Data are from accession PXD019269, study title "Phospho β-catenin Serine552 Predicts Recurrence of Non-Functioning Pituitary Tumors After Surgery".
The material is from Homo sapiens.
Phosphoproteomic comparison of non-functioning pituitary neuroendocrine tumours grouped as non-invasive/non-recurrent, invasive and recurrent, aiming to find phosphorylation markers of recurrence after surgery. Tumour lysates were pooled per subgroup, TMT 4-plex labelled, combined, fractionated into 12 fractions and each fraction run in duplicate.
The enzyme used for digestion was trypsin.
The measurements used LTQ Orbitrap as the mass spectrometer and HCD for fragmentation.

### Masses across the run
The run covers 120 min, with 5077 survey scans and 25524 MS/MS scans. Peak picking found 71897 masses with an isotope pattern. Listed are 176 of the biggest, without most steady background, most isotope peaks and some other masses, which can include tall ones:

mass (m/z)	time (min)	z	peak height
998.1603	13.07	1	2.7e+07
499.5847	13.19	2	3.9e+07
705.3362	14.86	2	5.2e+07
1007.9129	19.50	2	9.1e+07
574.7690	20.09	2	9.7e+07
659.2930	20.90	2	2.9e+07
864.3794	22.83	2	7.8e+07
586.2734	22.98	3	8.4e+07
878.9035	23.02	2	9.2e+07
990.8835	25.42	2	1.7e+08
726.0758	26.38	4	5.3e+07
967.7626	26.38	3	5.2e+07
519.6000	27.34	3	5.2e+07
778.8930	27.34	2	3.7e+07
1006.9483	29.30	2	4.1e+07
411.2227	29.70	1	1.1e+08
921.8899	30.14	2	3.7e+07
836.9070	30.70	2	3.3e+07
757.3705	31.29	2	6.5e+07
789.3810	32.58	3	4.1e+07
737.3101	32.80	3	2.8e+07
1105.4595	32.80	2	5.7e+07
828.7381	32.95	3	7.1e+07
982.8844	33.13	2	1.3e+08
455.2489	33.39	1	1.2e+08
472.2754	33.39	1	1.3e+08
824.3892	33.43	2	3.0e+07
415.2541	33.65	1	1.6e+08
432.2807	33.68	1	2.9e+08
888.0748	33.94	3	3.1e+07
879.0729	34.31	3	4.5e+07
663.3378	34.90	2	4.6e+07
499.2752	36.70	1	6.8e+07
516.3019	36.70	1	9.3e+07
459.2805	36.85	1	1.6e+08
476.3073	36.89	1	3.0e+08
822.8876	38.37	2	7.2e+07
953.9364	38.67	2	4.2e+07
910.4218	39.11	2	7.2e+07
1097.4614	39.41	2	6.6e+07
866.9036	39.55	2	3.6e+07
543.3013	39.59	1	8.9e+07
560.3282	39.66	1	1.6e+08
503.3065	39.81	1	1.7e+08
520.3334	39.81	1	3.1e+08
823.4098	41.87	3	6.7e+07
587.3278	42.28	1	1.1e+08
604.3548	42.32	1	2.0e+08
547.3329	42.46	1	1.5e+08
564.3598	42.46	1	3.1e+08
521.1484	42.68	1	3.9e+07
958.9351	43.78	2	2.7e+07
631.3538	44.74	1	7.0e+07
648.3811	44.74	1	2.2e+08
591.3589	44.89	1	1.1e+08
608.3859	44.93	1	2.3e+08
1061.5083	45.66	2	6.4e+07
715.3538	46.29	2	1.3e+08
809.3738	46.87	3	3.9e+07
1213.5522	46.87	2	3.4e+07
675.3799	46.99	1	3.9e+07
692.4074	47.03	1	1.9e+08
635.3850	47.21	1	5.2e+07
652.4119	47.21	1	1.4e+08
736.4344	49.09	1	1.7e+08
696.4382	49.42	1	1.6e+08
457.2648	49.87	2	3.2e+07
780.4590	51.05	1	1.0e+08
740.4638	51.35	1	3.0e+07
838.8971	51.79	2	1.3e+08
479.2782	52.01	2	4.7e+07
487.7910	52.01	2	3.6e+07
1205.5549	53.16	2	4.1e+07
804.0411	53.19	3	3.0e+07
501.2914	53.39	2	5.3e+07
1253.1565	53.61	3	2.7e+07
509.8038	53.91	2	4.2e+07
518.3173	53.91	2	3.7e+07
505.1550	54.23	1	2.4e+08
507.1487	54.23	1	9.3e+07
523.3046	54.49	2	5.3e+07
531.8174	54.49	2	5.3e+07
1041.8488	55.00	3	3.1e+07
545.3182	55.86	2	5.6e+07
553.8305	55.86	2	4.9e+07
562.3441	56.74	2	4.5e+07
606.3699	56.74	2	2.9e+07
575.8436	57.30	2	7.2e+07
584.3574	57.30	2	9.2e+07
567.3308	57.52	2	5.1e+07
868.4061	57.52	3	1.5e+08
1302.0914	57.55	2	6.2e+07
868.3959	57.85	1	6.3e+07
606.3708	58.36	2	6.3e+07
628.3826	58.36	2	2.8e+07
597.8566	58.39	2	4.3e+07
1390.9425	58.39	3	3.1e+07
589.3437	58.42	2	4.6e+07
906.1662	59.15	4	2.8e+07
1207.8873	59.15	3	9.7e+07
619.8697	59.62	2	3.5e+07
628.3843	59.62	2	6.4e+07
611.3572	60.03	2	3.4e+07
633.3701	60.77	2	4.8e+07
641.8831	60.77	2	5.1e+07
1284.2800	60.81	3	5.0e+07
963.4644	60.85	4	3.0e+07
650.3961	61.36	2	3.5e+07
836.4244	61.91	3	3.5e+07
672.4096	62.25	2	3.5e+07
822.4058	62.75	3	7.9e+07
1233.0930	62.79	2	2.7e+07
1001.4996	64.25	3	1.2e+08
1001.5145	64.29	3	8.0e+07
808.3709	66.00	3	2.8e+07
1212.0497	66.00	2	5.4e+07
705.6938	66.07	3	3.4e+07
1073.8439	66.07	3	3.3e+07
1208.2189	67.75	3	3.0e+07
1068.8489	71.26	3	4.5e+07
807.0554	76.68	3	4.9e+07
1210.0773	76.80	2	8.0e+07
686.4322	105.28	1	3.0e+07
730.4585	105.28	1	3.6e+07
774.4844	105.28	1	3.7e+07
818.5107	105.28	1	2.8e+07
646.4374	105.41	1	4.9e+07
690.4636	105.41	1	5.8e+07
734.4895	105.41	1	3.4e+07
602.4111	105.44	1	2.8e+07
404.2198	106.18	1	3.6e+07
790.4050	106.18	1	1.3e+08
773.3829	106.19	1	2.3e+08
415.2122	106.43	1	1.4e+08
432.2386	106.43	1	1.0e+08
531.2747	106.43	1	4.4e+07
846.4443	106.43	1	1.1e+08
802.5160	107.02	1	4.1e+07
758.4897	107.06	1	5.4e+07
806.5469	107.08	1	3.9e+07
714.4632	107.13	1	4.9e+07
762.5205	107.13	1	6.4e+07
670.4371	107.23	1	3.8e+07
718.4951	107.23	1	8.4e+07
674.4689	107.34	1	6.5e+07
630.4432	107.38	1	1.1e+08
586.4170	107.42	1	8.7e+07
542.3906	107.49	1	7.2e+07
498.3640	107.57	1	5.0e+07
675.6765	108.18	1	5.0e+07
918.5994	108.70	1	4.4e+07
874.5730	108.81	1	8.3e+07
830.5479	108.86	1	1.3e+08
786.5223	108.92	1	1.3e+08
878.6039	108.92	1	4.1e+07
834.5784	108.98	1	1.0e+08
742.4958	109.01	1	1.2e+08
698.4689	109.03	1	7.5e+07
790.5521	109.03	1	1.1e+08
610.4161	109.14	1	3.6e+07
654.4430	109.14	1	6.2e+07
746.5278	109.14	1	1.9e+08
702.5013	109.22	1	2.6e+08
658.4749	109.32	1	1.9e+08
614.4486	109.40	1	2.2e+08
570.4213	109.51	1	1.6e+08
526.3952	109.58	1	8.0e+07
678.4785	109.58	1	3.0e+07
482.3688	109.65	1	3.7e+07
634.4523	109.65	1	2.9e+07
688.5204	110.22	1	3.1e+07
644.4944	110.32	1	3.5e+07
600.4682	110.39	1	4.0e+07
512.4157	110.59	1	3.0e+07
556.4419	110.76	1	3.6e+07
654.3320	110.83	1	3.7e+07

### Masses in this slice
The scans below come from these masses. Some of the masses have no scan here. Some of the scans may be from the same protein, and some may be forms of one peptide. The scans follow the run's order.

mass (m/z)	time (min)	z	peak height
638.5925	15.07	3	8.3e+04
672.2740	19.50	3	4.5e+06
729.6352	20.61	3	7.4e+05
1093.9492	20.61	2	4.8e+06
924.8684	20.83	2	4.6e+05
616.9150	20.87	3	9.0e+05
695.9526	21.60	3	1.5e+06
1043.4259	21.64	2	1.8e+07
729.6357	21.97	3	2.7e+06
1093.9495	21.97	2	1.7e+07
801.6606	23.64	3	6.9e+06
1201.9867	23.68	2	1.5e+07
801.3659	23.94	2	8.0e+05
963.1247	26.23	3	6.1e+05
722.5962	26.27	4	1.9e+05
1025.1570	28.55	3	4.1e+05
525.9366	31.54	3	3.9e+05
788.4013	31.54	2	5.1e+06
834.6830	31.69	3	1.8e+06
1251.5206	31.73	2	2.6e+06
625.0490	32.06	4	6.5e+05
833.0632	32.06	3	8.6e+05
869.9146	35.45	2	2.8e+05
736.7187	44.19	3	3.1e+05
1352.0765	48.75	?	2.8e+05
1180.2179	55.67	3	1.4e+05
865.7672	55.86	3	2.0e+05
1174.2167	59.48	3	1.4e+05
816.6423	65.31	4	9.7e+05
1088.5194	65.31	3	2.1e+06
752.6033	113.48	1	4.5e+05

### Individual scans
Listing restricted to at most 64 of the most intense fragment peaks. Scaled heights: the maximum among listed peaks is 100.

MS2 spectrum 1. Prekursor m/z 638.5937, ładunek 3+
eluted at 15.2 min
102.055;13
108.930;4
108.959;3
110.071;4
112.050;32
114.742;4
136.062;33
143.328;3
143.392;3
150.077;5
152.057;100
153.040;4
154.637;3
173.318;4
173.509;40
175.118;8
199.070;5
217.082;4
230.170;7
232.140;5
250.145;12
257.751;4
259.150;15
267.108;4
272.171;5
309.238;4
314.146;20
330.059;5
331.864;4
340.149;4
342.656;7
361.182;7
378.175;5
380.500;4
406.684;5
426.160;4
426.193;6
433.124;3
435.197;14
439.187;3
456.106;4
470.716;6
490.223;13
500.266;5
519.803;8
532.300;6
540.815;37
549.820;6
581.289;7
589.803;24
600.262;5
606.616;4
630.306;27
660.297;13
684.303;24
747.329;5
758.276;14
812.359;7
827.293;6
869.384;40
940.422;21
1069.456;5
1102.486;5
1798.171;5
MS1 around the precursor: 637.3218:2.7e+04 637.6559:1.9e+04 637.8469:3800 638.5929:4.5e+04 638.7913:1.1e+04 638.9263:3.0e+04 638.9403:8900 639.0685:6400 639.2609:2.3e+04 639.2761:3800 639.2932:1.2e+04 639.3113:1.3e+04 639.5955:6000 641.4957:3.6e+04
Peaks accounted for: imm(E) 102.055, imm(H) 110.071, y1 175.118, cleaved tag 230.170, y2 232.140, y5²⁺ 314.146, y6²⁺ 342.656, y3 361.182, y7²⁺ 378.175, y8²⁺ 406.684, y9-H2O²⁺ 426.193, y9²⁺ 435.197, y10²⁺ 470.716, y4 490.223, b4-H3PO4 500.266, b5-H3PO4 660.297, y6 684.303, b6-H3PO4 747.329, b5 758.276, y8 812.359, b6-H2O 827.293, y9 869.384, y10 940.422, y11 1069.456
Suggested sequence: (+229.16)-GSS(+79.97)GC(+57.02)SEAGGAGHEEGR (0.50); alternatively (+229.16)-GS(+79.97)SGC(+57.02)SEAGGAGHEEGR (0.50)
The peaks do not settle the modification site.

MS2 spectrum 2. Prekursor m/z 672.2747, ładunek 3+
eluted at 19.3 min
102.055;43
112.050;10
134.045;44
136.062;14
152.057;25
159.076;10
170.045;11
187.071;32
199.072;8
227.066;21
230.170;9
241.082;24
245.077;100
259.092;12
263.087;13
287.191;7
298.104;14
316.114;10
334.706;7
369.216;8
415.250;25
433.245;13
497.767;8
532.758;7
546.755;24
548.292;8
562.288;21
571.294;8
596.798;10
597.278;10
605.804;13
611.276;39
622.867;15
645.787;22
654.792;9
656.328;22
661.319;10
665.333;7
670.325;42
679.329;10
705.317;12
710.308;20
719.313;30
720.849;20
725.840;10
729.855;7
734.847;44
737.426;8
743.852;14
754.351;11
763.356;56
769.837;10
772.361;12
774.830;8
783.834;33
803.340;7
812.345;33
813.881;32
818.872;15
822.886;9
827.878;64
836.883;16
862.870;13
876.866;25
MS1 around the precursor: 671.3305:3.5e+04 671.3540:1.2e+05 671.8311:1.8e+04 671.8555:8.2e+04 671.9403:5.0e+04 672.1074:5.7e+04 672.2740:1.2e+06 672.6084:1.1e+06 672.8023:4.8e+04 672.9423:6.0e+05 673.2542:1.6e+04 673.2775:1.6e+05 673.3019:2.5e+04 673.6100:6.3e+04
Peaks accounted for: imm(E) 102.055, y1 134.045, int EG-CO 159.076, int EG 187.071, cleaved tag 230.170, int EE-H2O 241.082, y2-H2O 245.077, int EE 259.092, y2 263.087, b1 287.191, int EEG-H2O 298.104, int EEG 316.114, b4²⁺ 334.706, b5-H3PO4²⁺ 369.216, b2 415.250, b6-H3PO4²⁺ 433.245, b7-H3PO4²⁺ 497.767, b7²⁺ 546.755, b8-H3PO4²⁺ 562.288, b9-H3PO4²⁺ 605.804, b8²⁺ 611.276, b9-H2O²⁺ 645.787, b9²⁺ 654.792, b10-H3PO4²⁺ 670.325, b10-H2O²⁺ 710.308, b10²⁺ 719.313, b11-H3PO4²⁺ 734.847, b5-H3PO4 737.426, b12-H3PO4²⁺ 763.356, b11-H2O²⁺ 774.830, b11²⁺ 783.834, b12-H2O²⁺ 803.340, b12²⁺ 812.345, b13-H3PO4²⁺ 827.878, b13²⁺ 876.866
Suggested sequence: (+229.16)-GQPRS(+79.97)QEESEEGEED (0.99)

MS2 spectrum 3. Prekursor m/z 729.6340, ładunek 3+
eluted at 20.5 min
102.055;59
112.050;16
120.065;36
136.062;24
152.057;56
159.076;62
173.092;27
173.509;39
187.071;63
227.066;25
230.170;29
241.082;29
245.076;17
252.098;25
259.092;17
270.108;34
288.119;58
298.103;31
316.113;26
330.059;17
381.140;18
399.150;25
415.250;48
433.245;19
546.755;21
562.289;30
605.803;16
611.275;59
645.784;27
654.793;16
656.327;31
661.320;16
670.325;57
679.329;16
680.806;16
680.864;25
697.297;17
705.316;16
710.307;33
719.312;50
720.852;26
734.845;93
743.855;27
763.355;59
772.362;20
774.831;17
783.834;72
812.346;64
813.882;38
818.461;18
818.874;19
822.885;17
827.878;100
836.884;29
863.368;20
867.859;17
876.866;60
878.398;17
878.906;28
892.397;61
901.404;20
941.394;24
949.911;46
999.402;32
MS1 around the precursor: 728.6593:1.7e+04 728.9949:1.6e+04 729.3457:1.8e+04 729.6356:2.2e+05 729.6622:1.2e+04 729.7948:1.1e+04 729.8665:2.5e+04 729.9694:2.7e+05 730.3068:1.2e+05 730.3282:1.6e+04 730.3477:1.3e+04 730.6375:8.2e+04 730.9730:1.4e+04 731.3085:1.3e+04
Compared with scan 2, this peptide measures about 172.08 Da heavier. Shared peaks include scan 2's b2, b7²⁺, b8²⁺, b9²⁺, b10²⁺, b11²⁺, b12²⁺ and b13²⁺.
Peaks accounted for: y1-H2O 102.055, y1 120.065, int EG-CO 159.076, y2-H2O 173.092, int EG 187.071, int ED-H2O 227.066, cleaved tag 230.170, int EE-H2O 241.082, int ED 245.076, int EE 259.092, y3-H2O 288.119, int EEG-H2O 298.103, int EEG 316.113, b2 415.250, b6-H3PO4²⁺ 433.245, b7²⁺ 546.755, b8-H3PO4²⁺ 562.289, b9-H3PO4²⁺ 605.803, b8²⁺ 611.275, b9-H2O²⁺ 645.784, b9²⁺ 654.793, b10-H3PO4²⁺ 670.325, b10-H2O²⁺ 710.307, b10²⁺ 719.312, b11-H3PO4²⁺ 734.845, b12-H3PO4²⁺ 763.355, b11-H2O²⁺ 774.831, b11²⁺ 783.834, b12²⁺ 812.346, b13-H3PO4²⁺ 827.878, b13-H2O²⁺ 867.859, b13²⁺ 876.866, b14-H3PO4²⁺ 892.397, b14²⁺ 941.394, b15-H3PO4²⁺ 949.911
Suggested sequence: (+229.16)-GQPRS(+79.97)QEESEEGEEDAT (0.99)

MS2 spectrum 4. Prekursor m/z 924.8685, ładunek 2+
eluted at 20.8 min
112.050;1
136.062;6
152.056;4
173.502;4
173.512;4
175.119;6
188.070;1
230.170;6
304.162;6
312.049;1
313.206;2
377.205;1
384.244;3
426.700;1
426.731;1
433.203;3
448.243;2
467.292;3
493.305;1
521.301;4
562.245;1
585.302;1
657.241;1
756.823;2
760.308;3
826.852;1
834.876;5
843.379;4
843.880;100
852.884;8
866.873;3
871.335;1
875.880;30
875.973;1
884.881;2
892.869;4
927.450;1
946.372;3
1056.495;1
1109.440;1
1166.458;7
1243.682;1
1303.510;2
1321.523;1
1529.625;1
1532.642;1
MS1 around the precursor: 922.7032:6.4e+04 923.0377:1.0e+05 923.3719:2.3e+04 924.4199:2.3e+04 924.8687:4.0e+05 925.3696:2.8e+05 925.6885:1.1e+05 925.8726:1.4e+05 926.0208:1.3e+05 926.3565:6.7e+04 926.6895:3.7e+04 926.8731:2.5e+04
Peaks accounted for: y1 175.119, cleaved tag 230.170, y2 304.162, b1 377.205, b2-CH4SO 384.244, y3 433.203, b2 448.243, b3-CH4SO 521.301, y4 562.245, b3 585.302, y6-H3PO4 760.308, prec-H3PO4²⁺ 875.880, prec-CH4SO²⁺ 892.869, b7-CH4SO 927.450, y8-H3PO4 946.372, b8-CH4SO 1056.495, y9-H3PO4 1109.440, y10-H3PO4 1166.458, y11-H3PO4 1303.510
Suggested sequence: (+229.16)-M(+15.99)AHGYGEES(+79.97)EEER (0.99)

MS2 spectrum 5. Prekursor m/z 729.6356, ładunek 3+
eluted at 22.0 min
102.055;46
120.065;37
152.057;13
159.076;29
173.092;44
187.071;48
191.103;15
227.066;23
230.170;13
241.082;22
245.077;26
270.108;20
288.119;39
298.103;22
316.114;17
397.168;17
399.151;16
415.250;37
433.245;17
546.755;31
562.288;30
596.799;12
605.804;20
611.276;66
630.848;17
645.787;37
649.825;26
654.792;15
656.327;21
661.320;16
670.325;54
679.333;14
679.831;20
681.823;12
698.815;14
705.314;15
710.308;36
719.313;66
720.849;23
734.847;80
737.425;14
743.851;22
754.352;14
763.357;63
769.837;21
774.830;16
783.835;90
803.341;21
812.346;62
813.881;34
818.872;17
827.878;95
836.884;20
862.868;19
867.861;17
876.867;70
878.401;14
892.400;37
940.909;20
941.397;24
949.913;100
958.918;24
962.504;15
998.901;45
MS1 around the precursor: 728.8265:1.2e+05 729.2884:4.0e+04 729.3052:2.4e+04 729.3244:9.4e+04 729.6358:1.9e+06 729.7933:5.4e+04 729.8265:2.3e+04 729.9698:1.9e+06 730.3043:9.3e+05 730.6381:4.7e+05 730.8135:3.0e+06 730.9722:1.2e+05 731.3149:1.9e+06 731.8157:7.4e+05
Same precursor as scan 3, but 2 min later. Recurring here: scan 3's b7²⁺, b8²⁺, b9²⁺, b10²⁺, b11²⁺, b12²⁺, b13²⁺ and y1.
Peaks accounted for: y1-H2O 102.055, y1 120.065, int EG-CO 159.076, y2-H2O 173.092, int EG 187.071, y2 191.103, int ED-H2O 227.066, cleaved tag 230.170, int ED 245.077, y3-H2O 288.119, int EEG-H2O 298.103, int EEG 316.114, b2 415.250, b6-H3PO4²⁺ 433.245, b7²⁺ 546.755, b8-H3PO4²⁺ 562.288, b9-H3PO4²⁺ 605.804, b8²⁺ 611.276, b9-H2O²⁺ 645.787, b9²⁺ 654.792, b10-H3PO4²⁺ 670.325, b10-H2O²⁺ 710.308, b10²⁺ 719.313, b11-H3PO4²⁺ 734.847, b5-H3PO4 737.425, b12-H3PO4²⁺ 763.357, b11-H2O²⁺ 774.830, b11²⁺ 783.835, b12-H2O²⁺ 803.341, b12²⁺ 812.346, b13-H3PO4²⁺ 827.878, b13-H2O²⁺ 867.861, b13²⁺ 876.867, b14-H3PO4²⁺ 892.400, b15-H3PO4²⁺ 949.913, b15²⁺ 998.901
Suggested sequence: (+229.16)-GQPRS(+79.97)QEESEEGEEDAT (0.99)

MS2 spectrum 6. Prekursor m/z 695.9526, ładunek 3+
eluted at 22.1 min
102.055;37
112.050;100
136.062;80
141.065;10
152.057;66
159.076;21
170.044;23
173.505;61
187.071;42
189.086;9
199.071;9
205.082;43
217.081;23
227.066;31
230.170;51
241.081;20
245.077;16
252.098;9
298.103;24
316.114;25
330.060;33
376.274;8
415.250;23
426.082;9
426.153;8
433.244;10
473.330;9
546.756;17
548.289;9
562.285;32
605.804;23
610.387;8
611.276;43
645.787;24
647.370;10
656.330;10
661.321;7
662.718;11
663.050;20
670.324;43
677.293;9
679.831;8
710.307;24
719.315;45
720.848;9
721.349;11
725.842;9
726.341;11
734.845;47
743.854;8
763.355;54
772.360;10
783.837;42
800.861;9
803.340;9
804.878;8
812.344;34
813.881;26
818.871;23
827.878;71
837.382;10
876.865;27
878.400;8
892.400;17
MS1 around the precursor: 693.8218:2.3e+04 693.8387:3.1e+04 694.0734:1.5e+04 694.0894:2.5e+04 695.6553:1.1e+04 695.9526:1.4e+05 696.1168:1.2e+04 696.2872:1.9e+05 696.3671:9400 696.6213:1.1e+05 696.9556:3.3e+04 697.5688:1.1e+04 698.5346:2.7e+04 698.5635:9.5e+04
Relative to scan 2, this peptide measures about 71.03 Da heavier. Recurring here: scan 2's b2, b7²⁺, b8²⁺, b10²⁺, b11²⁺, b12²⁺ and b13²⁺. Moved by the same mass: that scan's y1 to 205.082 (y2 here).
Peaks accounted for: imm(E) 102.055, y2-H2O 187.071, int ES-CO 189.086, int ES-H2O 199.071, y2 205.082, int ES 217.081, int ED-H2O 227.066, cleaved tag 230.170, int ED 245.077, y3-H2O 316.114, b2 415.250, b6-H3PO4²⁺ 433.244, b7²⁺ 546.756, b8-H3PO4²⁺ 562.285, b9-H3PO4²⁺ 605.804, b8²⁺ 611.276, b9-H2O²⁺ 645.787, b10-H3PO4²⁺ 670.324, b10-H2O²⁺ 710.307, b10²⁺ 719.315, b11-H3PO4²⁺ 734.845, b12-H3PO4²⁺ 763.355, b11²⁺ 783.837, b12-H2O²⁺ 803.340, b12²⁺ 812.344, b13-H3PO4²⁺ 827.878, b13²⁺ 876.865, b14-H3PO4²⁺ 892.400
Suggested sequence: (+229.16)-GQPRS(+79.97)QEESEEGEEDA (0.99)

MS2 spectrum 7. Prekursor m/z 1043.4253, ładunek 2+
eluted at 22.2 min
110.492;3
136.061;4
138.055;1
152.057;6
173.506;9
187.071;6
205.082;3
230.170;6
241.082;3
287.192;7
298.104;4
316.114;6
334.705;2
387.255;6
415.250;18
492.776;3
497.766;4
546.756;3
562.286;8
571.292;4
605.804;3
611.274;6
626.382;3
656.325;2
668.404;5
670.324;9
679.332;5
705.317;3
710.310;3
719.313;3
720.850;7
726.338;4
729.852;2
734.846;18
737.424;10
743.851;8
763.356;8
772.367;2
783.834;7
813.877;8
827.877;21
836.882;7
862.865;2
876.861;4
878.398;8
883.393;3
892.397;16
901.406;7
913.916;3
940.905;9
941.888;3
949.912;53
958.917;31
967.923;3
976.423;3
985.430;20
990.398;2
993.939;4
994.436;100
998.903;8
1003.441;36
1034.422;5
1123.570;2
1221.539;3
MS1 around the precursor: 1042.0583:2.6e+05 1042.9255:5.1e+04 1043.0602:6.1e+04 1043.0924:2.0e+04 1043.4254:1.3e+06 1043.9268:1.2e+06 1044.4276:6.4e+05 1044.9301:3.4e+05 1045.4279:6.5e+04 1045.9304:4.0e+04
Same neutral mass as scan 6, in a different charge state and at about the same time. Shared peaks include that scan's b2, b8²⁺, b10²⁺, b11²⁺, b13²⁺ and y2.
Peaks accounted for: y2-H2O 187.071, y2 205.082, cleaved tag 230.170, b1 287.192, y3-H2O 316.114, a2 387.255, b2 415.250, b8-H3PO4²⁺ 562.286, b9-H3PO4²⁺ 605.804, b8²⁺ 611.274, b4 668.404, b10-H3PO4²⁺ 670.324, b10-H2O²⁺ 710.310, b10²⁺ 719.313, b11-H3PO4²⁺ 734.846, b5-H3PO4 737.424, b12-H3PO4²⁺ 763.356, b11²⁺ 783.834, b13-H3PO4²⁺ 827.877, b13²⁺ 876.861, b14-H3PO4²⁺ 892.397, b15-H3PO4²⁺ 949.912, prec-H3PO4²⁺ 994.436, b15²⁺ 998.903, prec-H2O²⁺ 1034.422, b8-H3PO4 1123.570, b8 1221.539
Suggested sequence: (+229.16)-GQPRS(+79.97)QEESEEGEEDA (0.99)

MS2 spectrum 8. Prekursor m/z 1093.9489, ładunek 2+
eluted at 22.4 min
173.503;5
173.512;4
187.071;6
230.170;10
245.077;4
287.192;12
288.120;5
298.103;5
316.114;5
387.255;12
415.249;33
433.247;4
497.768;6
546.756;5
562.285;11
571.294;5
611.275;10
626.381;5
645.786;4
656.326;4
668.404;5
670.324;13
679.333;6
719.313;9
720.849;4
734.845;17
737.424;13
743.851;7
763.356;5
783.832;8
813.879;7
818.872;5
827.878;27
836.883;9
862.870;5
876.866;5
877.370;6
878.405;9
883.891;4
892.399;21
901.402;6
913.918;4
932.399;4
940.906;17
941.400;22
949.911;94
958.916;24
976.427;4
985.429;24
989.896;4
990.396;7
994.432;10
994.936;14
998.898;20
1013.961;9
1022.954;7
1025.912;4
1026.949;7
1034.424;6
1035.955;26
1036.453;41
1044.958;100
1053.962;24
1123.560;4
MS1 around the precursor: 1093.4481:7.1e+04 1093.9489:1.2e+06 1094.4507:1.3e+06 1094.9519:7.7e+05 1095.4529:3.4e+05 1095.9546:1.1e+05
The same neutral mass as scan 5, at another charge and at about the same time. Recurring here: that scan's b2, b8²⁺, b10²⁺, b11²⁺, b13²⁺ and b15²⁺.
Peaks accounted for: int EG 187.071, cleaved tag 230.170, int ED 245.077, b1 287.192, y3-H2O 288.120, int EEG-H2O 298.103, int EEG 316.114, a2 387.255, b2 415.249, b8-H3PO4²⁺ 562.285, b8²⁺ 611.275, b9-H2O²⁺ 645.786, b4 668.404, b10-H3PO4²⁺ 670.324, b10²⁺ 719.313, b11-H3PO4²⁺ 734.845, b5-H3PO4 737.424, b12-H3PO4²⁺ 763.356, b11²⁺ 783.832, b13-H3PO4²⁺ 827.878, b13²⁺ 876.866, b13²⁺+i 877.370, b14-H3PO4²⁺ 892.399, b15-H3PO4²⁺ 949.911, b16-H3PO4²⁺ 985.429, b15-H2O²⁺ 989.896, b15-NH3²⁺ 990.396, b15²⁺ 998.898, b16-NH3²⁺ 1025.912, b16²⁺ 1034.424, prec-H3PO4²⁺ 1044.958, b8-H3PO4 1123.560
Suggested sequence: (+229.16)-GQPRS(+79.97)QEESEEGEEDAT (0.99)

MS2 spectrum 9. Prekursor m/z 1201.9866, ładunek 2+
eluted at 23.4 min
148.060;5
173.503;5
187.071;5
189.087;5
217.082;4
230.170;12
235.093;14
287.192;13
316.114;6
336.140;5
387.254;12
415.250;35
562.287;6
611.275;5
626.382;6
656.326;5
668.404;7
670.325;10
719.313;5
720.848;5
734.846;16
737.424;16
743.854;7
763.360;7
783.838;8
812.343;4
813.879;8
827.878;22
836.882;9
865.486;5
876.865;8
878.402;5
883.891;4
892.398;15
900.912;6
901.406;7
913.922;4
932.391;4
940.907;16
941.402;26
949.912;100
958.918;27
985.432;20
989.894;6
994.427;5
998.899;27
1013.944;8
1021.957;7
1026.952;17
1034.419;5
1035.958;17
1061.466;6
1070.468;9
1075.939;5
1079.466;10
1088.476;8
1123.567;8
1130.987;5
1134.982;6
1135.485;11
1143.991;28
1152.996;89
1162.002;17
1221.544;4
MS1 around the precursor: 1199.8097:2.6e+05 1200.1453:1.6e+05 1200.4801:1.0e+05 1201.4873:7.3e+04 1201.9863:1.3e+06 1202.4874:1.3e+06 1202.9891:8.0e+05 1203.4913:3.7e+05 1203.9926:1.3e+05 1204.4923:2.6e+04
Against scan 5, this peptide measures about 216.07 Da heavier. Recurring here: that scan's b2, b10²⁺, b11²⁺, b12²⁺, b13²⁺ and b15²⁺. Moved by the same mass: scan 5's y1 to 336.140 (y3 here).
Peaks accounted for: y1 148.060, int EG 187.071, int TS 189.087, y2-H2O 217.082, cleaved tag 230.170, y2 235.093, b1 287.192, int EEG 316.114, y3 336.140, a2 387.254, b2 415.250, b4 668.404, b10-H3PO4²⁺ 670.325, b10²⁺ 719.313, b11-H3PO4²⁺ 734.846, b5-H3PO4 737.424, b12-H3PO4²⁺ 763.360, b11²⁺ 783.838, b12²⁺ 812.343, b13-H3PO4²⁺ 827.878, b6-H3PO4 865.486, b13²⁺ 876.865, b14-H3PO4²⁺ 892.398, b14-H2O²⁺ 932.391, b15-H3PO4²⁺ 949.912, b16-H3PO4²⁺ 985.432, b15-H2O²⁺ 989.894, b15²⁺ 998.899, b16²⁺ 1034.419, b17-H3PO4²⁺ 1035.958, b17-H2O²⁺ 1075.939, b18-H3PO4²⁺ 1079.466, b8-H3PO4 1123.567, prec-H3PO4²⁺ 1152.996, b8 1221.544
Suggested sequence: (+229.16)-GQPRS(+79.97)QEESEEGEEDATSE (0.99)

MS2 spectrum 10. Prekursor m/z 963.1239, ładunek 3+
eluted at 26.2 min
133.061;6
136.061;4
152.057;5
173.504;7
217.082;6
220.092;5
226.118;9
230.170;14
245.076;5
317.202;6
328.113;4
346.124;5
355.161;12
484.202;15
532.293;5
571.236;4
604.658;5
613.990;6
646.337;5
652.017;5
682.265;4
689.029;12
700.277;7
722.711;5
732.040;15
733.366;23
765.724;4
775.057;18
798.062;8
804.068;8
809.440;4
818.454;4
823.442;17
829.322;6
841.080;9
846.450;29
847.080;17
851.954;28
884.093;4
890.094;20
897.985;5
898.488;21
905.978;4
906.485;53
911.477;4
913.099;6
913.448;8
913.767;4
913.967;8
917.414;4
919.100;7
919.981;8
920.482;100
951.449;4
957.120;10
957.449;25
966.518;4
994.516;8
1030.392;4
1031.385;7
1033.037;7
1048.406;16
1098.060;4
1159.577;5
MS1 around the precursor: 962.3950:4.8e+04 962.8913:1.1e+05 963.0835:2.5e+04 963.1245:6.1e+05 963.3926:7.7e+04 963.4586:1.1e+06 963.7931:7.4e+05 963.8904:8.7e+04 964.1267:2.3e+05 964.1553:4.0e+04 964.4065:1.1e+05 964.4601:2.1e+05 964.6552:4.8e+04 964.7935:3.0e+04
Peaks accounted for: y1 133.061, int SE 217.082, y2 220.092, int PQ 226.118, cleaved tag 230.170, b1 317.202, int SEE-H2O 328.113, int SEE 346.124, int PQE 355.161, int PQEE 484.202, b3 532.293, int PQEES 571.236, b5 646.337, int PQEESE 700.277, b6 733.366, a7 818.454, b12²⁺ 823.442, b7 846.450, b13²⁺ 851.954, b14-H2O²⁺ 911.477, b14²⁺ 920.482, prec-H2O³⁺ 957.120, prec-NH3³⁺ 957.449, y9-H2O 1030.392, y9-NH3 1031.385, b16²⁺ 1033.037, y9 1048.406, b10 1159.577
Suggested sequence: (+229.16)-SSQGGSLPSEEK(+229.16)GHPQEESEESN (0.99)

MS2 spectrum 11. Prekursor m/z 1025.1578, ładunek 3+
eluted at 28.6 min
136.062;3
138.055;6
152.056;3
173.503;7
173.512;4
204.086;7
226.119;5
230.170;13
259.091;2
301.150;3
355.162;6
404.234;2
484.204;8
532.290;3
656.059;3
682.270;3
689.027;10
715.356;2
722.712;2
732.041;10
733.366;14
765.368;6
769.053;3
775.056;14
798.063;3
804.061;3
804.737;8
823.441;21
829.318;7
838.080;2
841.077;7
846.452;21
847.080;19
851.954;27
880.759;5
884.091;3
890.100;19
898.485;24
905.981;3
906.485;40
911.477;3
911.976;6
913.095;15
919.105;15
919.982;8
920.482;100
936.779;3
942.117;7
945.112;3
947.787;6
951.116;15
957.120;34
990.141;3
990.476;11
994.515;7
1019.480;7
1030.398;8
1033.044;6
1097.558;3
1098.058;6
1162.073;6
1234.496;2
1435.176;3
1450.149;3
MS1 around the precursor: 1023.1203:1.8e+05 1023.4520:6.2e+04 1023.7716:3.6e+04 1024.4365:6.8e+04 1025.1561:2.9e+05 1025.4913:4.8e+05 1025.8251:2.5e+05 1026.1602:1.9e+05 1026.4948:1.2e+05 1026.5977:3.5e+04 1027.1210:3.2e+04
Relative to scan 10, this peptide measures about 186.10 Da heavier. Shared peaks include that scan's b3, b6, b7, b12²⁺, b13²⁺, b14²⁺ and b16²⁺. Moved by the same mass: that scan's y9 to 1234.496 (y11 here).
Peaks accounted for: cleaved tag 230.170, y3-H2O 301.150, int PQE 355.162, b2 404.234, int PQEE 484.204, b3 532.290, b6-H2O 715.356, b6 733.366, b12²⁺ 823.441, b7 846.452, b13²⁺ 851.954, b14-H2O²⁺ 911.477, b14-NH3²⁺ 911.976, b14²⁺ 920.482, prec-NH3³⁺ 1019.480, b16²⁺ 1033.044, b17²⁺ 1097.558, b17²⁺+i 1098.058, b18²⁺ 1162.073, y11 1234.496, b23²⁺ 1435.176
Suggested sequence: (+229.16)-SSQGGSLPSEEK(+229.16)GHPQEESEESNVS (0.90)

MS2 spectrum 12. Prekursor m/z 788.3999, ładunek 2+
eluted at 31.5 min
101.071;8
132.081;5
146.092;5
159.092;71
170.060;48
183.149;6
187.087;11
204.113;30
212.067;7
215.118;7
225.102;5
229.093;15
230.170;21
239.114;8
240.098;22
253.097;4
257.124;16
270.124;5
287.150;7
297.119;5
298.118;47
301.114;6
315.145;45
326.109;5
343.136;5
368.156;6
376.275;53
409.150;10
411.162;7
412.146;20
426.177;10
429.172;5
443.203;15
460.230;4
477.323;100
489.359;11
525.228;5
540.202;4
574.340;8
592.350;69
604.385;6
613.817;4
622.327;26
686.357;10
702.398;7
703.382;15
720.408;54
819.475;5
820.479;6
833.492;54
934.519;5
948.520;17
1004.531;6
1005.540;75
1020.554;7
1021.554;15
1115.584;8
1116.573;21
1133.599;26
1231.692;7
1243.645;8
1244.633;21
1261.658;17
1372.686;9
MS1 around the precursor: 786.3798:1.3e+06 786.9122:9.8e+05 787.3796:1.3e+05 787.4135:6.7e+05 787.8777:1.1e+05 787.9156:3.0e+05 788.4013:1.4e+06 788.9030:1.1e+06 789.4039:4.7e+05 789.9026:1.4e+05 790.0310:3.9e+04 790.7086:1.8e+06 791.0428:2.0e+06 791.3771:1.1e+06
Peaks accounted for: imm(Q) 101.071, imm(W) 159.092, cleaved tag 230.170, int QQ 257.124, a2 287.150, b2-NH3 298.118, int QGD 301.114, b2 315.145, y1 376.275, b3-NH3 426.177, int QQGD 429.172, b3 443.203, y2 477.323, y3-H2O 574.340, y3 592.350, y9-H2O²⁺ 622.327, y10-H2O²⁺ 686.357, y4-H2O 702.398, y4-NH3 703.382, y4 720.408, y5 833.492, y6 948.520, y7 1005.540, y8-H2O 1115.584, y8-NH3 1116.573, y8 1133.599, y9-H2O 1243.645, y9-NH3 1244.633, y9 1261.658, y10-NH3 1372.686
Suggested sequence: WQQQGDLQDTK(+229.16) (0.99)

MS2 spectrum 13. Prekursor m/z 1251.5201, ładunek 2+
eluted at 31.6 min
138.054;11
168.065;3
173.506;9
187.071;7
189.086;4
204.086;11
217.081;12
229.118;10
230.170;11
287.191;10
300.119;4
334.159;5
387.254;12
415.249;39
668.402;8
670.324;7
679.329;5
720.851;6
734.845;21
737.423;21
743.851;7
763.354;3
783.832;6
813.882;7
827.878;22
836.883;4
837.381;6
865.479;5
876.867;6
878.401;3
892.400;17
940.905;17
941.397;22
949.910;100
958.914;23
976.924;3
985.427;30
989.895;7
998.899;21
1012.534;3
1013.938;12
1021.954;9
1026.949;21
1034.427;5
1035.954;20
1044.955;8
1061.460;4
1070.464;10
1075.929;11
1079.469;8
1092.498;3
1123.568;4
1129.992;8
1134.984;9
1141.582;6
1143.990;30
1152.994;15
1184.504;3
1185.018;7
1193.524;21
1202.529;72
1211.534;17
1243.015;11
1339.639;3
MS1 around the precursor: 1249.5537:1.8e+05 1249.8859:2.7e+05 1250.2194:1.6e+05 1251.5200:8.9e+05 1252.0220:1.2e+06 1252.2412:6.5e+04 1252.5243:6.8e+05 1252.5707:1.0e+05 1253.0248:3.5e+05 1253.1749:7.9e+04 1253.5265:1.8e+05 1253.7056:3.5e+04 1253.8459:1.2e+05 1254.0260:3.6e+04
Compared with scan 9, this peptide measures about 99.07 Da heavier. The peaks in common include that scan's b1, b2, b4, b11²⁺, b13²⁺, b15²⁺ and b16²⁺. Shifted by that mass: scan 9's y2 to 334.159 (y3 here).
Peaks accounted for: int EG 187.071, int TS 189.086, int SE 217.081, y2-H2O 229.118, cleaved tag 230.170, b1 287.191, y3 334.159, a2 387.254, b2 415.249, b4 668.402, b10-H3PO4²⁺ 670.324, b11-H3PO4²⁺ 734.845, b5-H2O 737.423, b12-H3PO4²⁺ 763.354, b11²⁺ 783.832, b13-H3PO4²⁺ 827.878, b6-H2O 865.479, b13²⁺ 876.867, b14-H3PO4²⁺ 892.400, b15-H3PO4²⁺ 949.910, b16-H3PO4²⁺ 985.427, b15-H2O²⁺ 989.895, b15²⁺ 998.899, b7 1012.534, b16²⁺ 1034.427, b17-H3PO4²⁺ 1035.954, b17-H2O²⁺ 1075.929, b18-H3PO4²⁺ 1079.469, b8-H2O 1123.568, b8 1141.582, b19-H3PO4²⁺ 1143.990, prec-H3PO4²⁺ 1202.529, prec-NH3²⁺ 1243.015, b10-H3PO4 1339.639
Suggested sequence: (+229.16)-GQPRSQEES(+79.97)EEGEEDATSEV (0.75); alternatively (+229.16)-GQPRS(+79.97)QEESEEGEEDATSEV (0.25)
The peaks do not settle the modification site.

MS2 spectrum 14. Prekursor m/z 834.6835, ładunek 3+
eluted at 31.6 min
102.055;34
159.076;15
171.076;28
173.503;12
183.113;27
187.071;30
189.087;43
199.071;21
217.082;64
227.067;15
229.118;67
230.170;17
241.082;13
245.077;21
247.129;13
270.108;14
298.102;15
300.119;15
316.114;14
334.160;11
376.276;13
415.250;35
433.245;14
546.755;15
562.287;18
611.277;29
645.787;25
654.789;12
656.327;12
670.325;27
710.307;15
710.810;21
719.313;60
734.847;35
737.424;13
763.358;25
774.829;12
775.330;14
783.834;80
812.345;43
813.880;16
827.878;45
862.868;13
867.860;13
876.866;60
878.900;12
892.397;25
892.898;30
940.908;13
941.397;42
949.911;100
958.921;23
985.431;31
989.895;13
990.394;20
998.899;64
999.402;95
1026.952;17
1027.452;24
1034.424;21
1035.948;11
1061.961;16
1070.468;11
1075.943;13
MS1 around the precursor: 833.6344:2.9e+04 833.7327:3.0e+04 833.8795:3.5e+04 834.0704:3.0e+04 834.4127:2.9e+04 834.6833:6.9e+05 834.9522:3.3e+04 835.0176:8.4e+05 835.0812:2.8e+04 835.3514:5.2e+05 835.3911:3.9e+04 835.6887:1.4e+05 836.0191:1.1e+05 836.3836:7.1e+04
Relative to scan 9, this peptide measures about 99.07 Da heavier. Shared peaks include scan 9's b2, b10²⁺, b11²⁺, b12²⁺, b13²⁺, b15²⁺ and b16²⁺. Shifted by that mass: that scan's y1 to 247.129 (y2 here), y2 to 334.160 (y3 here).
Peaks accounted for: imm(E) 102.055, int EG-CO 159.076, int TS-H2O 171.076, int EG 187.071, int TS 189.087, int ES-H2O 199.071, int ES 217.082, int ED-H2O 227.067, y2-H2O 229.118, cleaved tag 230.170, int ED 245.077, y2 247.129, int EEG-H2O 298.102, int EEG 316.114, y3 334.160, b2 415.250, b6-H3PO4²⁺ 433.245, b7²⁺ 546.755, b8-H3PO4²⁺ 562.287, b8²⁺ 611.277, b9-H2O²⁺ 645.787, b9²⁺ 654.789, b10-H3PO4²⁺ 670.325, b10-H2O²⁺ 710.307, b10-H2O²⁺+i 710.810, b10²⁺ 719.313, b11-H3PO4²⁺ 734.847, b5-H3PO4 737.424, b12-H3PO4²⁺ 763.358, b11-H2O²⁺ 774.829, b11-H2O²⁺+i 775.330, b11²⁺ 783.834, b12²⁺ 812.345, b13-H3PO4²⁺ 827.878, b13-H2O²⁺ 867.860, b13²⁺ 876.866, b14-H3PO4²⁺ 892.397, b14-H3PO4²⁺+i 892.898, b15-H3PO4²⁺ 949.911, b16-H3PO4²⁺ 985.431, b15-H2O²⁺ 989.895, b15-NH3²⁺ 990.394, b15²⁺ 998.899, b15²⁺+i 999.402, b16²⁺ 1034.424, b17-H3PO4²⁺ 1035.948, b17-H2O²⁺ 1075.943
Suggested sequence: (+229.16)-GQPRS(+79.97)QEESEEGEEDATSEV (0.99)

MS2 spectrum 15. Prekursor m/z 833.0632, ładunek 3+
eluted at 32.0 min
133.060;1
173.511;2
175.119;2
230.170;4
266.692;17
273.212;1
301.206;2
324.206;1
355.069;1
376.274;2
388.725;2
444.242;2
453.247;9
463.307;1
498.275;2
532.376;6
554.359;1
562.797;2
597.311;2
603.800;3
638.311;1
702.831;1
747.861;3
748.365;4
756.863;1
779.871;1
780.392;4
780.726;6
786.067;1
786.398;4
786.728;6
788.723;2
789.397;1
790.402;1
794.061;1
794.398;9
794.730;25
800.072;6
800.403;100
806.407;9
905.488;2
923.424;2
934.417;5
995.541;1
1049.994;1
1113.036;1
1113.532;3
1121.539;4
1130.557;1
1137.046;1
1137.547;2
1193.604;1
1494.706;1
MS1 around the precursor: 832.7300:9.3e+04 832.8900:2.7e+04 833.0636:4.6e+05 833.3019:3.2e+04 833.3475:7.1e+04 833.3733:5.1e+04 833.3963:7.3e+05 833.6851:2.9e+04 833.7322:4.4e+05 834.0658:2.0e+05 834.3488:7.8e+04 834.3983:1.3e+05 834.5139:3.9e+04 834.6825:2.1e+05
Peaks accounted for: y1 175.119, cleaved tag 230.170, y2²⁺ 266.692, a1 273.212, b1 301.206, y3²⁺ 324.206, y4²⁺ 388.725, y5-H2O²⁺ 444.242, y5²⁺ 453.247, b7²⁺ 498.275, y2 532.376, b3 554.359, b8²⁺ 562.797, b9-H3PO4²⁺ 597.311, y7²⁺ 603.800, y8-H3PO4²⁺ 638.311, y9-H3PO4²⁺ 702.831, b11-H3PO4²⁺ 747.861, b11-H3PO4²⁺+i 748.365, prec-H3PO4³⁺ 800.403, y5 905.488, y13-H3PO4²⁺ 923.424, b14-H3PO4²⁺ 934.417, b7 995.541, y15-H3PO4²⁺ 1049.994, b15-H3PO4²⁺ 1113.036, b15-H3PO4²⁺+i 1113.532, b9-H3PO4 1193.604, b11-H3PO4 1494.706
Suggested sequence: (+229.16)-APRPQSEES(+79.97)WDEEDK(+229.16)R (0.99)

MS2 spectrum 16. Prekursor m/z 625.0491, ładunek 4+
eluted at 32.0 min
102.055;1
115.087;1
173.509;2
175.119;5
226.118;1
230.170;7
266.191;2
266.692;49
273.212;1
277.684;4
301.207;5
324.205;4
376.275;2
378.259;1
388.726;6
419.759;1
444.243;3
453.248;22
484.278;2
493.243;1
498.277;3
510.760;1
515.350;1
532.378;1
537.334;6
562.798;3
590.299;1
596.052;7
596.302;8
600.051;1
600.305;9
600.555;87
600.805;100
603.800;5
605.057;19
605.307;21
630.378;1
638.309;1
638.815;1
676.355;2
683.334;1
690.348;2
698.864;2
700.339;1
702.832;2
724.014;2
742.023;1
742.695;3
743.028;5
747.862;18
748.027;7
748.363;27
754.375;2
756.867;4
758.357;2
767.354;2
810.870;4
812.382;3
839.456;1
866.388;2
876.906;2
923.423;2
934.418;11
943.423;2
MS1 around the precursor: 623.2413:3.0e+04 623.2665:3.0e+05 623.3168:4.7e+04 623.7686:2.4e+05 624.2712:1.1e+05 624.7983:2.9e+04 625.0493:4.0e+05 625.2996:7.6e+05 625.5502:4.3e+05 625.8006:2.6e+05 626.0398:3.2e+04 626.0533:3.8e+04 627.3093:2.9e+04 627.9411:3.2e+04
The same neutral mass as scan 15, in a different charge state and at about the same time. Recurring here: that scan's b8²⁺, y1, y2, y2²⁺, y3²⁺, y4²⁺, y5²⁺ and y7²⁺.
Peaks accounted for: imm(E) 102.055, y1 175.119, int PQ 226.118, cleaved tag 230.170, y2²⁺ 266.692, a1 273.212, b3²⁺ 277.684, b1 301.207, y3²⁺ 324.205, y4²⁺ 388.726, y5-H2O²⁺ 444.243, y5²⁺ 453.248, b7²⁺ 498.277, y6²⁺ 510.760, y2-NH3 515.350, y2 532.378, b3-NH3 537.334, b8²⁺ 562.798, prec-H3PO4⁴⁺ 600.555, prec-H3PO4⁴⁺+i 600.805, y7²⁺ 603.800, y3-NH3 630.378, y8-H3PO4²⁺ 638.309, y8-H3PO4²⁺+i 638.815, b10-H3PO4²⁺ 690.348, y9-H3PO4²⁺ 702.832, b11-H3PO4²⁺ 747.862, b11-H3PO4²⁺+i 748.363, y10-H3PO4²⁺ 767.354, y11-H3PO4²⁺ 810.870, b12-H3PO4²⁺ 812.382, b13-H3PO4²⁺ 876.906, y13-H3PO4²⁺ 923.423, b14-H3PO4²⁺ 934.418
Suggested sequence: (+229.16)-APRPQSEES(+79.97)WDEEDK(+229.16)R (0.99)

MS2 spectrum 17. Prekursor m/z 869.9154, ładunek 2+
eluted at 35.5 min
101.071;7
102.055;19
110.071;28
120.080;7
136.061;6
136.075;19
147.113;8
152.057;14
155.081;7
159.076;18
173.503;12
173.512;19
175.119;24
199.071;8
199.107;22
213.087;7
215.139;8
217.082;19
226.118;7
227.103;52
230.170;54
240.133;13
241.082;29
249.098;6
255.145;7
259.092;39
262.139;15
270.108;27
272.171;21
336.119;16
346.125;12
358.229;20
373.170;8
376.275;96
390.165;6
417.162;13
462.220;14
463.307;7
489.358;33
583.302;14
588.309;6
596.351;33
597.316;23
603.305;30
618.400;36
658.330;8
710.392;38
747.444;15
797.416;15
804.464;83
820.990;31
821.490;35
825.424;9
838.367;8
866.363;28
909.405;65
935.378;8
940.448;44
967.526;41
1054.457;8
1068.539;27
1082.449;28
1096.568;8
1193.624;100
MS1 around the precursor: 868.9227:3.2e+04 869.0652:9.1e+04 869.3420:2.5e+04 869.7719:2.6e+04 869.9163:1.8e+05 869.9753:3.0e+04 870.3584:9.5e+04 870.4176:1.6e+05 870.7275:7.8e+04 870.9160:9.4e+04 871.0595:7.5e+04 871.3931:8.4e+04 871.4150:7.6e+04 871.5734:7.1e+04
Peaks accounted for: imm(E) 102.055, imm(Y) 136.075, b2 159.076, cleaved tag 230.170, b3-H2O 270.108, int SEE 346.125, y1 376.275, int PEY 390.165, b4 417.162, y2 489.358, y8-H2O²⁺ 588.309, y8²⁺ 597.316, y3 618.400, y4 747.444, y5 804.464, y6 967.526, y7 1096.568, y8 1193.624
Suggested sequence: ASEEEPEYGEEIK(+229.16) (0.99)

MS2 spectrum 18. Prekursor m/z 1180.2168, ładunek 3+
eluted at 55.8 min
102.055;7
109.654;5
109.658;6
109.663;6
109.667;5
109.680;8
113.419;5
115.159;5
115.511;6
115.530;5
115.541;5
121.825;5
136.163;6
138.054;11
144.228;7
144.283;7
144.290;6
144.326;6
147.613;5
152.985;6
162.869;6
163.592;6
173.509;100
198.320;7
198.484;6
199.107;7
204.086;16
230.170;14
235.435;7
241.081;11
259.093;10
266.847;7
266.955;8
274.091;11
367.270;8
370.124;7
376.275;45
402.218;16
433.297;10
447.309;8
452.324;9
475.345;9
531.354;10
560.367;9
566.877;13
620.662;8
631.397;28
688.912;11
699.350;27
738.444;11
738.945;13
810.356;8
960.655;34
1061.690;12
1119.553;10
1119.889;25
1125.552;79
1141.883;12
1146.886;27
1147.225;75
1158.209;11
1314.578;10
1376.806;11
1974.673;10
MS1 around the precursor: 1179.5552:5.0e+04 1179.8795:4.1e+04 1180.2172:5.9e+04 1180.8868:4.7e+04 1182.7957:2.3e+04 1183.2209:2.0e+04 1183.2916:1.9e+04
Peaks accounted for: imm(E) 102.055, cleaved tag 230.170, y2²⁺ 367.270, y1 376.275, b2 402.218, y4²⁺ 452.324, y6²⁺ 531.354, y7²⁺ 566.877, y8²⁺ 631.397, y9²⁺ 688.912, b5-H3PO4 699.350, y10²⁺ 738.444, y10²⁺+i 738.945, y5 960.655, prec-H3PO4³⁺ 1146.886, prec-H3PO4³⁺+i 1147.225, prec-CH4SO³⁺ 1158.209, b10-H3PO4 1314.578, y9 1376.806
Suggested sequence: (+229.16)-GDLS(+79.97)DVEEEEEEEM(+15.99)DVDEATGAVK(+229.16)K(+229.16) selected as M+2 (0.99)

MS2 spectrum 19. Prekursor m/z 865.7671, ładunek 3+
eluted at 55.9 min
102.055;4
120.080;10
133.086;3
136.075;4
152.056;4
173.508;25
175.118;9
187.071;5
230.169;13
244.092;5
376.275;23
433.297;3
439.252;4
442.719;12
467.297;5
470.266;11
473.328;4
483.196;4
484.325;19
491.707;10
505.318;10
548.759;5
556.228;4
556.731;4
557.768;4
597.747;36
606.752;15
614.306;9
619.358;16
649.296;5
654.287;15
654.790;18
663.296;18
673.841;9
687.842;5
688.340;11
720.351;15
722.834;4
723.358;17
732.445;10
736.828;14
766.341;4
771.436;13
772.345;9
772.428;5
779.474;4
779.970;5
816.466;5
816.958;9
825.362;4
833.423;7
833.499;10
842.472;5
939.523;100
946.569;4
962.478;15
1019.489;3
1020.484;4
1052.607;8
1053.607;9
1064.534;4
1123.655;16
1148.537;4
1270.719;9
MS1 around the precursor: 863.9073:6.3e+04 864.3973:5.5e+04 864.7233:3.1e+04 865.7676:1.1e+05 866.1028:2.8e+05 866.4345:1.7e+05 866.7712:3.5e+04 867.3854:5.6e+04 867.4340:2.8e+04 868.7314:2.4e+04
Peaks accounted for: imm(E) 102.055, imm(F) 120.080, cleaved tag 230.169, y1 376.275, y2 505.318, y3 619.358, b4 720.351, y4 732.445, y5-NH3 816.466, b5 833.423, y5 833.499, y6 946.569, b6 962.478, b7 1019.489, b7+i 1020.484, b8 1148.537
Suggested sequence: (+229.16)-NDNFLEGEEENELTLNEK(+229.16) (0.99)

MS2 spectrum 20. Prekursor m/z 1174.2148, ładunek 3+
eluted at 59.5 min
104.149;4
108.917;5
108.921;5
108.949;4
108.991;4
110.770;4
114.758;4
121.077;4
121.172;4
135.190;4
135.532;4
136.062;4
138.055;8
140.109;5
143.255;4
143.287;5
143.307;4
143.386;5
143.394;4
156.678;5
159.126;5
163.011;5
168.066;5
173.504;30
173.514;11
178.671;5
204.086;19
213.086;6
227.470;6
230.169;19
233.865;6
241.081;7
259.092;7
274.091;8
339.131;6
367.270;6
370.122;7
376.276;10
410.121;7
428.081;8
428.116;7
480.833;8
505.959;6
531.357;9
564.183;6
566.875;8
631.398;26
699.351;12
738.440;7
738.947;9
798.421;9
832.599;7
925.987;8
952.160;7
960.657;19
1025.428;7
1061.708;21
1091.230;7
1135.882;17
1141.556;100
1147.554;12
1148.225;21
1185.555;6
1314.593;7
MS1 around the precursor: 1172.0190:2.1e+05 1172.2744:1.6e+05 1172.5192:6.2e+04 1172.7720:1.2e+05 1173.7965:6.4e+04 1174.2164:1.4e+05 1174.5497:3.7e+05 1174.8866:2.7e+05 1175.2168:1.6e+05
Peaks accounted for: cleaved tag 230.169, int EE-H2O 241.081, int EE 259.092, y2²⁺ 367.270, y1 376.276, y5²⁺ 480.833, y6²⁺ 531.357, y7²⁺ 566.875, y8²⁺ 631.398, b5-H3PO4 699.351, y10²⁺ 738.440, y10²⁺+i 738.947, b6-H3PO4 798.421, y3 832.599, y5 960.657, b7 1025.428, y6 1061.708, prec-H3PO4³⁺ 1141.556, b9-H3PO4 1185.555, b10-H3PO4 1314.593
Suggested sequence: (+229.16)-GDLS(+79.97)DVEEEEEEEMDVDEATGAVK(+229.16)K(+229.16) (0.99)

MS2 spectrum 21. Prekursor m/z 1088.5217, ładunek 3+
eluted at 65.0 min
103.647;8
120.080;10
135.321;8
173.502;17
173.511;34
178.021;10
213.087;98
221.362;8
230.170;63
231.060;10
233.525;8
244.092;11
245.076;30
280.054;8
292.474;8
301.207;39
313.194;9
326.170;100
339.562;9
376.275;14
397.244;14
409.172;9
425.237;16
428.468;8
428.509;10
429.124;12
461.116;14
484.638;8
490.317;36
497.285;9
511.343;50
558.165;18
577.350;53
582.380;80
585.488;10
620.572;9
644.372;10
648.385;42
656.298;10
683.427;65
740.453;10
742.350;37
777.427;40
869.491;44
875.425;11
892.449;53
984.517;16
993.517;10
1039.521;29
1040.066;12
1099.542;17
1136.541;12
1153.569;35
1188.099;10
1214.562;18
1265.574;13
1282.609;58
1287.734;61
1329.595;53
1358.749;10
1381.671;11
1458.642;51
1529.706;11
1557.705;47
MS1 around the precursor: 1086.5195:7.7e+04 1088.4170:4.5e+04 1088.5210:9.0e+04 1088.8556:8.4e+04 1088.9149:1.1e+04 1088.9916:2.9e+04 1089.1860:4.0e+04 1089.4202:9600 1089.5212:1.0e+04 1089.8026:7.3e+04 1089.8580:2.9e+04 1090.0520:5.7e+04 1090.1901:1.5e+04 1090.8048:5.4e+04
Peaks accounted for: imm(F) 120.080, int PD 213.087, cleaved tag 230.170, int DD 231.060, int EN 244.092, int ED 245.076, b1 301.207, int EVP 326.170, int VPDL 425.237, int DDDD 461.116, y2 490.317, b3 511.343, y3 577.350, b4 582.380, y4 648.385, b5 683.427, b6 740.453, y5 777.427, b7 869.491, y6-NH3 875.425, y6 892.449, b8 984.517, y7 1039.521, b9 1099.542, y8-NH3 1136.541, y8 1153.569, b10 1214.562, y9-NH3 1265.574, y9 1282.609, b11 1329.595, y10 1381.671, b12 1458.642, a13 1529.706, b13 1557.705
Suggested sequence: (+229.16)-APLATGEDDDDEVPDLVENFDEASK(+229.16)N (0.99)

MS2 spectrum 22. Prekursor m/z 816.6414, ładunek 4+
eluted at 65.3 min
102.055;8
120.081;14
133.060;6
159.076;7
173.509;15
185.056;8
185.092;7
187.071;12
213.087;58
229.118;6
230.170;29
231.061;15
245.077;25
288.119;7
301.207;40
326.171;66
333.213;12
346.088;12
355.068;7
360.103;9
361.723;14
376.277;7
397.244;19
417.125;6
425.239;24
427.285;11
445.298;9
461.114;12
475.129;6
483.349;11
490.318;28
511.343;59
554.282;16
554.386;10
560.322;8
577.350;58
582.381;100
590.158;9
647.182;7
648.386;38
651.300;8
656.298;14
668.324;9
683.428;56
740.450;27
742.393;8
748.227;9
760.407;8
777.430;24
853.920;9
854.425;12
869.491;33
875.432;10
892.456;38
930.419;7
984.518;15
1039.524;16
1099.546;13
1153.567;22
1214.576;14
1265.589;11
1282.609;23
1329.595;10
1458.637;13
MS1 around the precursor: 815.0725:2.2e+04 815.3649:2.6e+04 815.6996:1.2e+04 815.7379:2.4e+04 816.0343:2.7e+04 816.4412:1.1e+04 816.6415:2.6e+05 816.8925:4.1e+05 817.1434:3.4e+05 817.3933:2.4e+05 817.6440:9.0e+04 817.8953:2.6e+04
Same neutral mass as scan 21, in a different charge state and at about the same time. The peaks in common include that scan's y2, y3, y4, y5, y6, y7, y8 and y9.
Peaks accounted for: imm(E) 102.055, imm(F) 120.081, y1 133.060, int TG 159.076, int PD-CO 185.092, int GE 187.071, int PD 213.087, int EV 229.118, cleaved tag 230.170, int DD 231.061, int ED 245.077, int TGE 288.119, b1 301.207, int EVP 326.171, int DDD 346.088, int EDD 360.103, int GEDD 417.125, int VPDL 425.239, int SK(+229.16)-H2O 427.285, int SK(+229.16) 445.298, int DDDD 461.114, int EDDD 475.129, a3 483.349, y2 490.318, b3 511.343, int PDLVE 554.282, a4 554.386, y3-NH3 560.322, y3 577.350, b4 582.381, y4 648.386, int PDLVEN 668.324, b5 683.428, b6 740.450, y5-NH3 760.407, y5 777.430, y13²⁺ 853.920, y13²⁺+i 854.425, b7 869.491, y6-NH3 875.432, y6 892.456, b8 984.518, y7 1039.524, b9 1099.546, y8 1153.567, b10 1214.576, y9-NH3 1265.589, y9 1282.609, b11 1329.595, b12 1458.637
Suggested sequence: (+229.16)-APLATGEDDDDEVPDLVENFDEASK(+229.16)N (0.99)

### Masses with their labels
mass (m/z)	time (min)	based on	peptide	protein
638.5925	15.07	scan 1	(+229.16)-GSS(+79.97)GC(+57.02)SEAGGAGHEEGR (site uncertain)	UBE2O
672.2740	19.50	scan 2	(+229.16)-GQPRS(+79.97)QEESEEGEED	CHGB
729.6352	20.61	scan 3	(+229.16)-GQPRS(+79.97)QEESEEGEEDAT	CHGB
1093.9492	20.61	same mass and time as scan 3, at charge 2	(+229.16)-GQPRS(+79.97)QEESEEGEEDAT	CHGB
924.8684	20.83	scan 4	(+229.16)-M(+15.99)AHGYGEES(+79.97)EEER	CHGB
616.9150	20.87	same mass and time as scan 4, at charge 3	(+229.16)-M(+15.99)AHGYGEES(+79.97)EEER	CHGB
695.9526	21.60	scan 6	(+229.16)-GQPRS(+79.97)QEESEEGEEDA	CHGB
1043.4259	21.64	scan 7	(+229.16)-GQPRS(+79.97)QEESEEGEEDA	CHGB
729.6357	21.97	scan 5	(+229.16)-GQPRS(+79.97)QEESEEGEEDAT	CHGB
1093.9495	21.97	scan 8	(+229.16)-GQPRS(+79.97)QEESEEGEEDAT	CHGB
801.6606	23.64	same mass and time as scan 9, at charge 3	(+229.16)-GQPRS(+79.97)QEESEEGEEDATSE	CHGB
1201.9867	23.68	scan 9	(+229.16)-GQPRS(+79.97)QEESEEGEEDATSE	CHGB
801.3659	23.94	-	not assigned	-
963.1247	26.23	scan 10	(+229.16)-SSQGGSLPSEEK(+229.16)GHPQEESEESN	CHGB
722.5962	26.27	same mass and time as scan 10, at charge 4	(+229.16)-SSQGGSLPSEEK(+229.16)GHPQEESEESN	CHGB
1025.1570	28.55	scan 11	(+229.16)-SSQGGSLPSEEK(+229.16)GHPQEESEESNVS	CHGB
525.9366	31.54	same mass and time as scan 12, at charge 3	WQQQGDLQDTK(+229.16)	CHGB
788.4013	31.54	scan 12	WQQQGDLQDTK(+229.16)	CHGB
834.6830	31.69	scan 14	(+229.16)-GQPRS(+79.97)QEESEEGEEDATSEV	CHGB
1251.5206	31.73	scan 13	(+229.16)-GQPRSQEES(+79.97)EEGEEDATSEV (site uncertain)	CHGB
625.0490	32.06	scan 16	(+229.16)-APRPQSEES(+79.97)WDEEDK(+229.16)R	CHGB
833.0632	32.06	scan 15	(+229.16)-APRPQSEES(+79.97)WDEEDK(+229.16)R	CHGB
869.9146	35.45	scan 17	ASEEEPEYGEEIK(+229.16)	CHGB
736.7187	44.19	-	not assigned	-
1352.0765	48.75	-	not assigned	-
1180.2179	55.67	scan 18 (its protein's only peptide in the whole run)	(+229.16)-GDLS(+79.97)DVEEEEEEEM(+15.99)DVDEATGAVK(+229.16)K(+229.16) selected as M+2	SIN3A (rests on one peptide)
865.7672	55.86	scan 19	(+229.16)-NDNFLEGEEENELTLNEK(+229.16)	CHGB
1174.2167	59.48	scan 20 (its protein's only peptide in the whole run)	(+229.16)-GDLS(+79.97)DVEEEEEEEMDVDEATGAVK(+229.16)K(+229.16)	SIN3A (rests on one peptide)
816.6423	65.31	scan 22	(+229.16)-APLATGEDDDDEVPDLVENFDEASK(+229.16)N	BTF3
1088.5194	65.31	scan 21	(+229.16)-APLATGEDDDDEVPDLVENFDEASK(+229.16)N	BTF3
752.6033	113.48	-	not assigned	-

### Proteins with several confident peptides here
- Scans 2, 3, 4, 5, 6, 7, 8, 9, 10, 11, 12, 13, 14, 15, 16, 17 and 19: 12 peptides of Secretogranin-1 (CHGB, P05060). These scans cover residues 255-274, 293-317, 334-346, 372-387, 397-409, 483-493 and 543-560 of its 677 residues.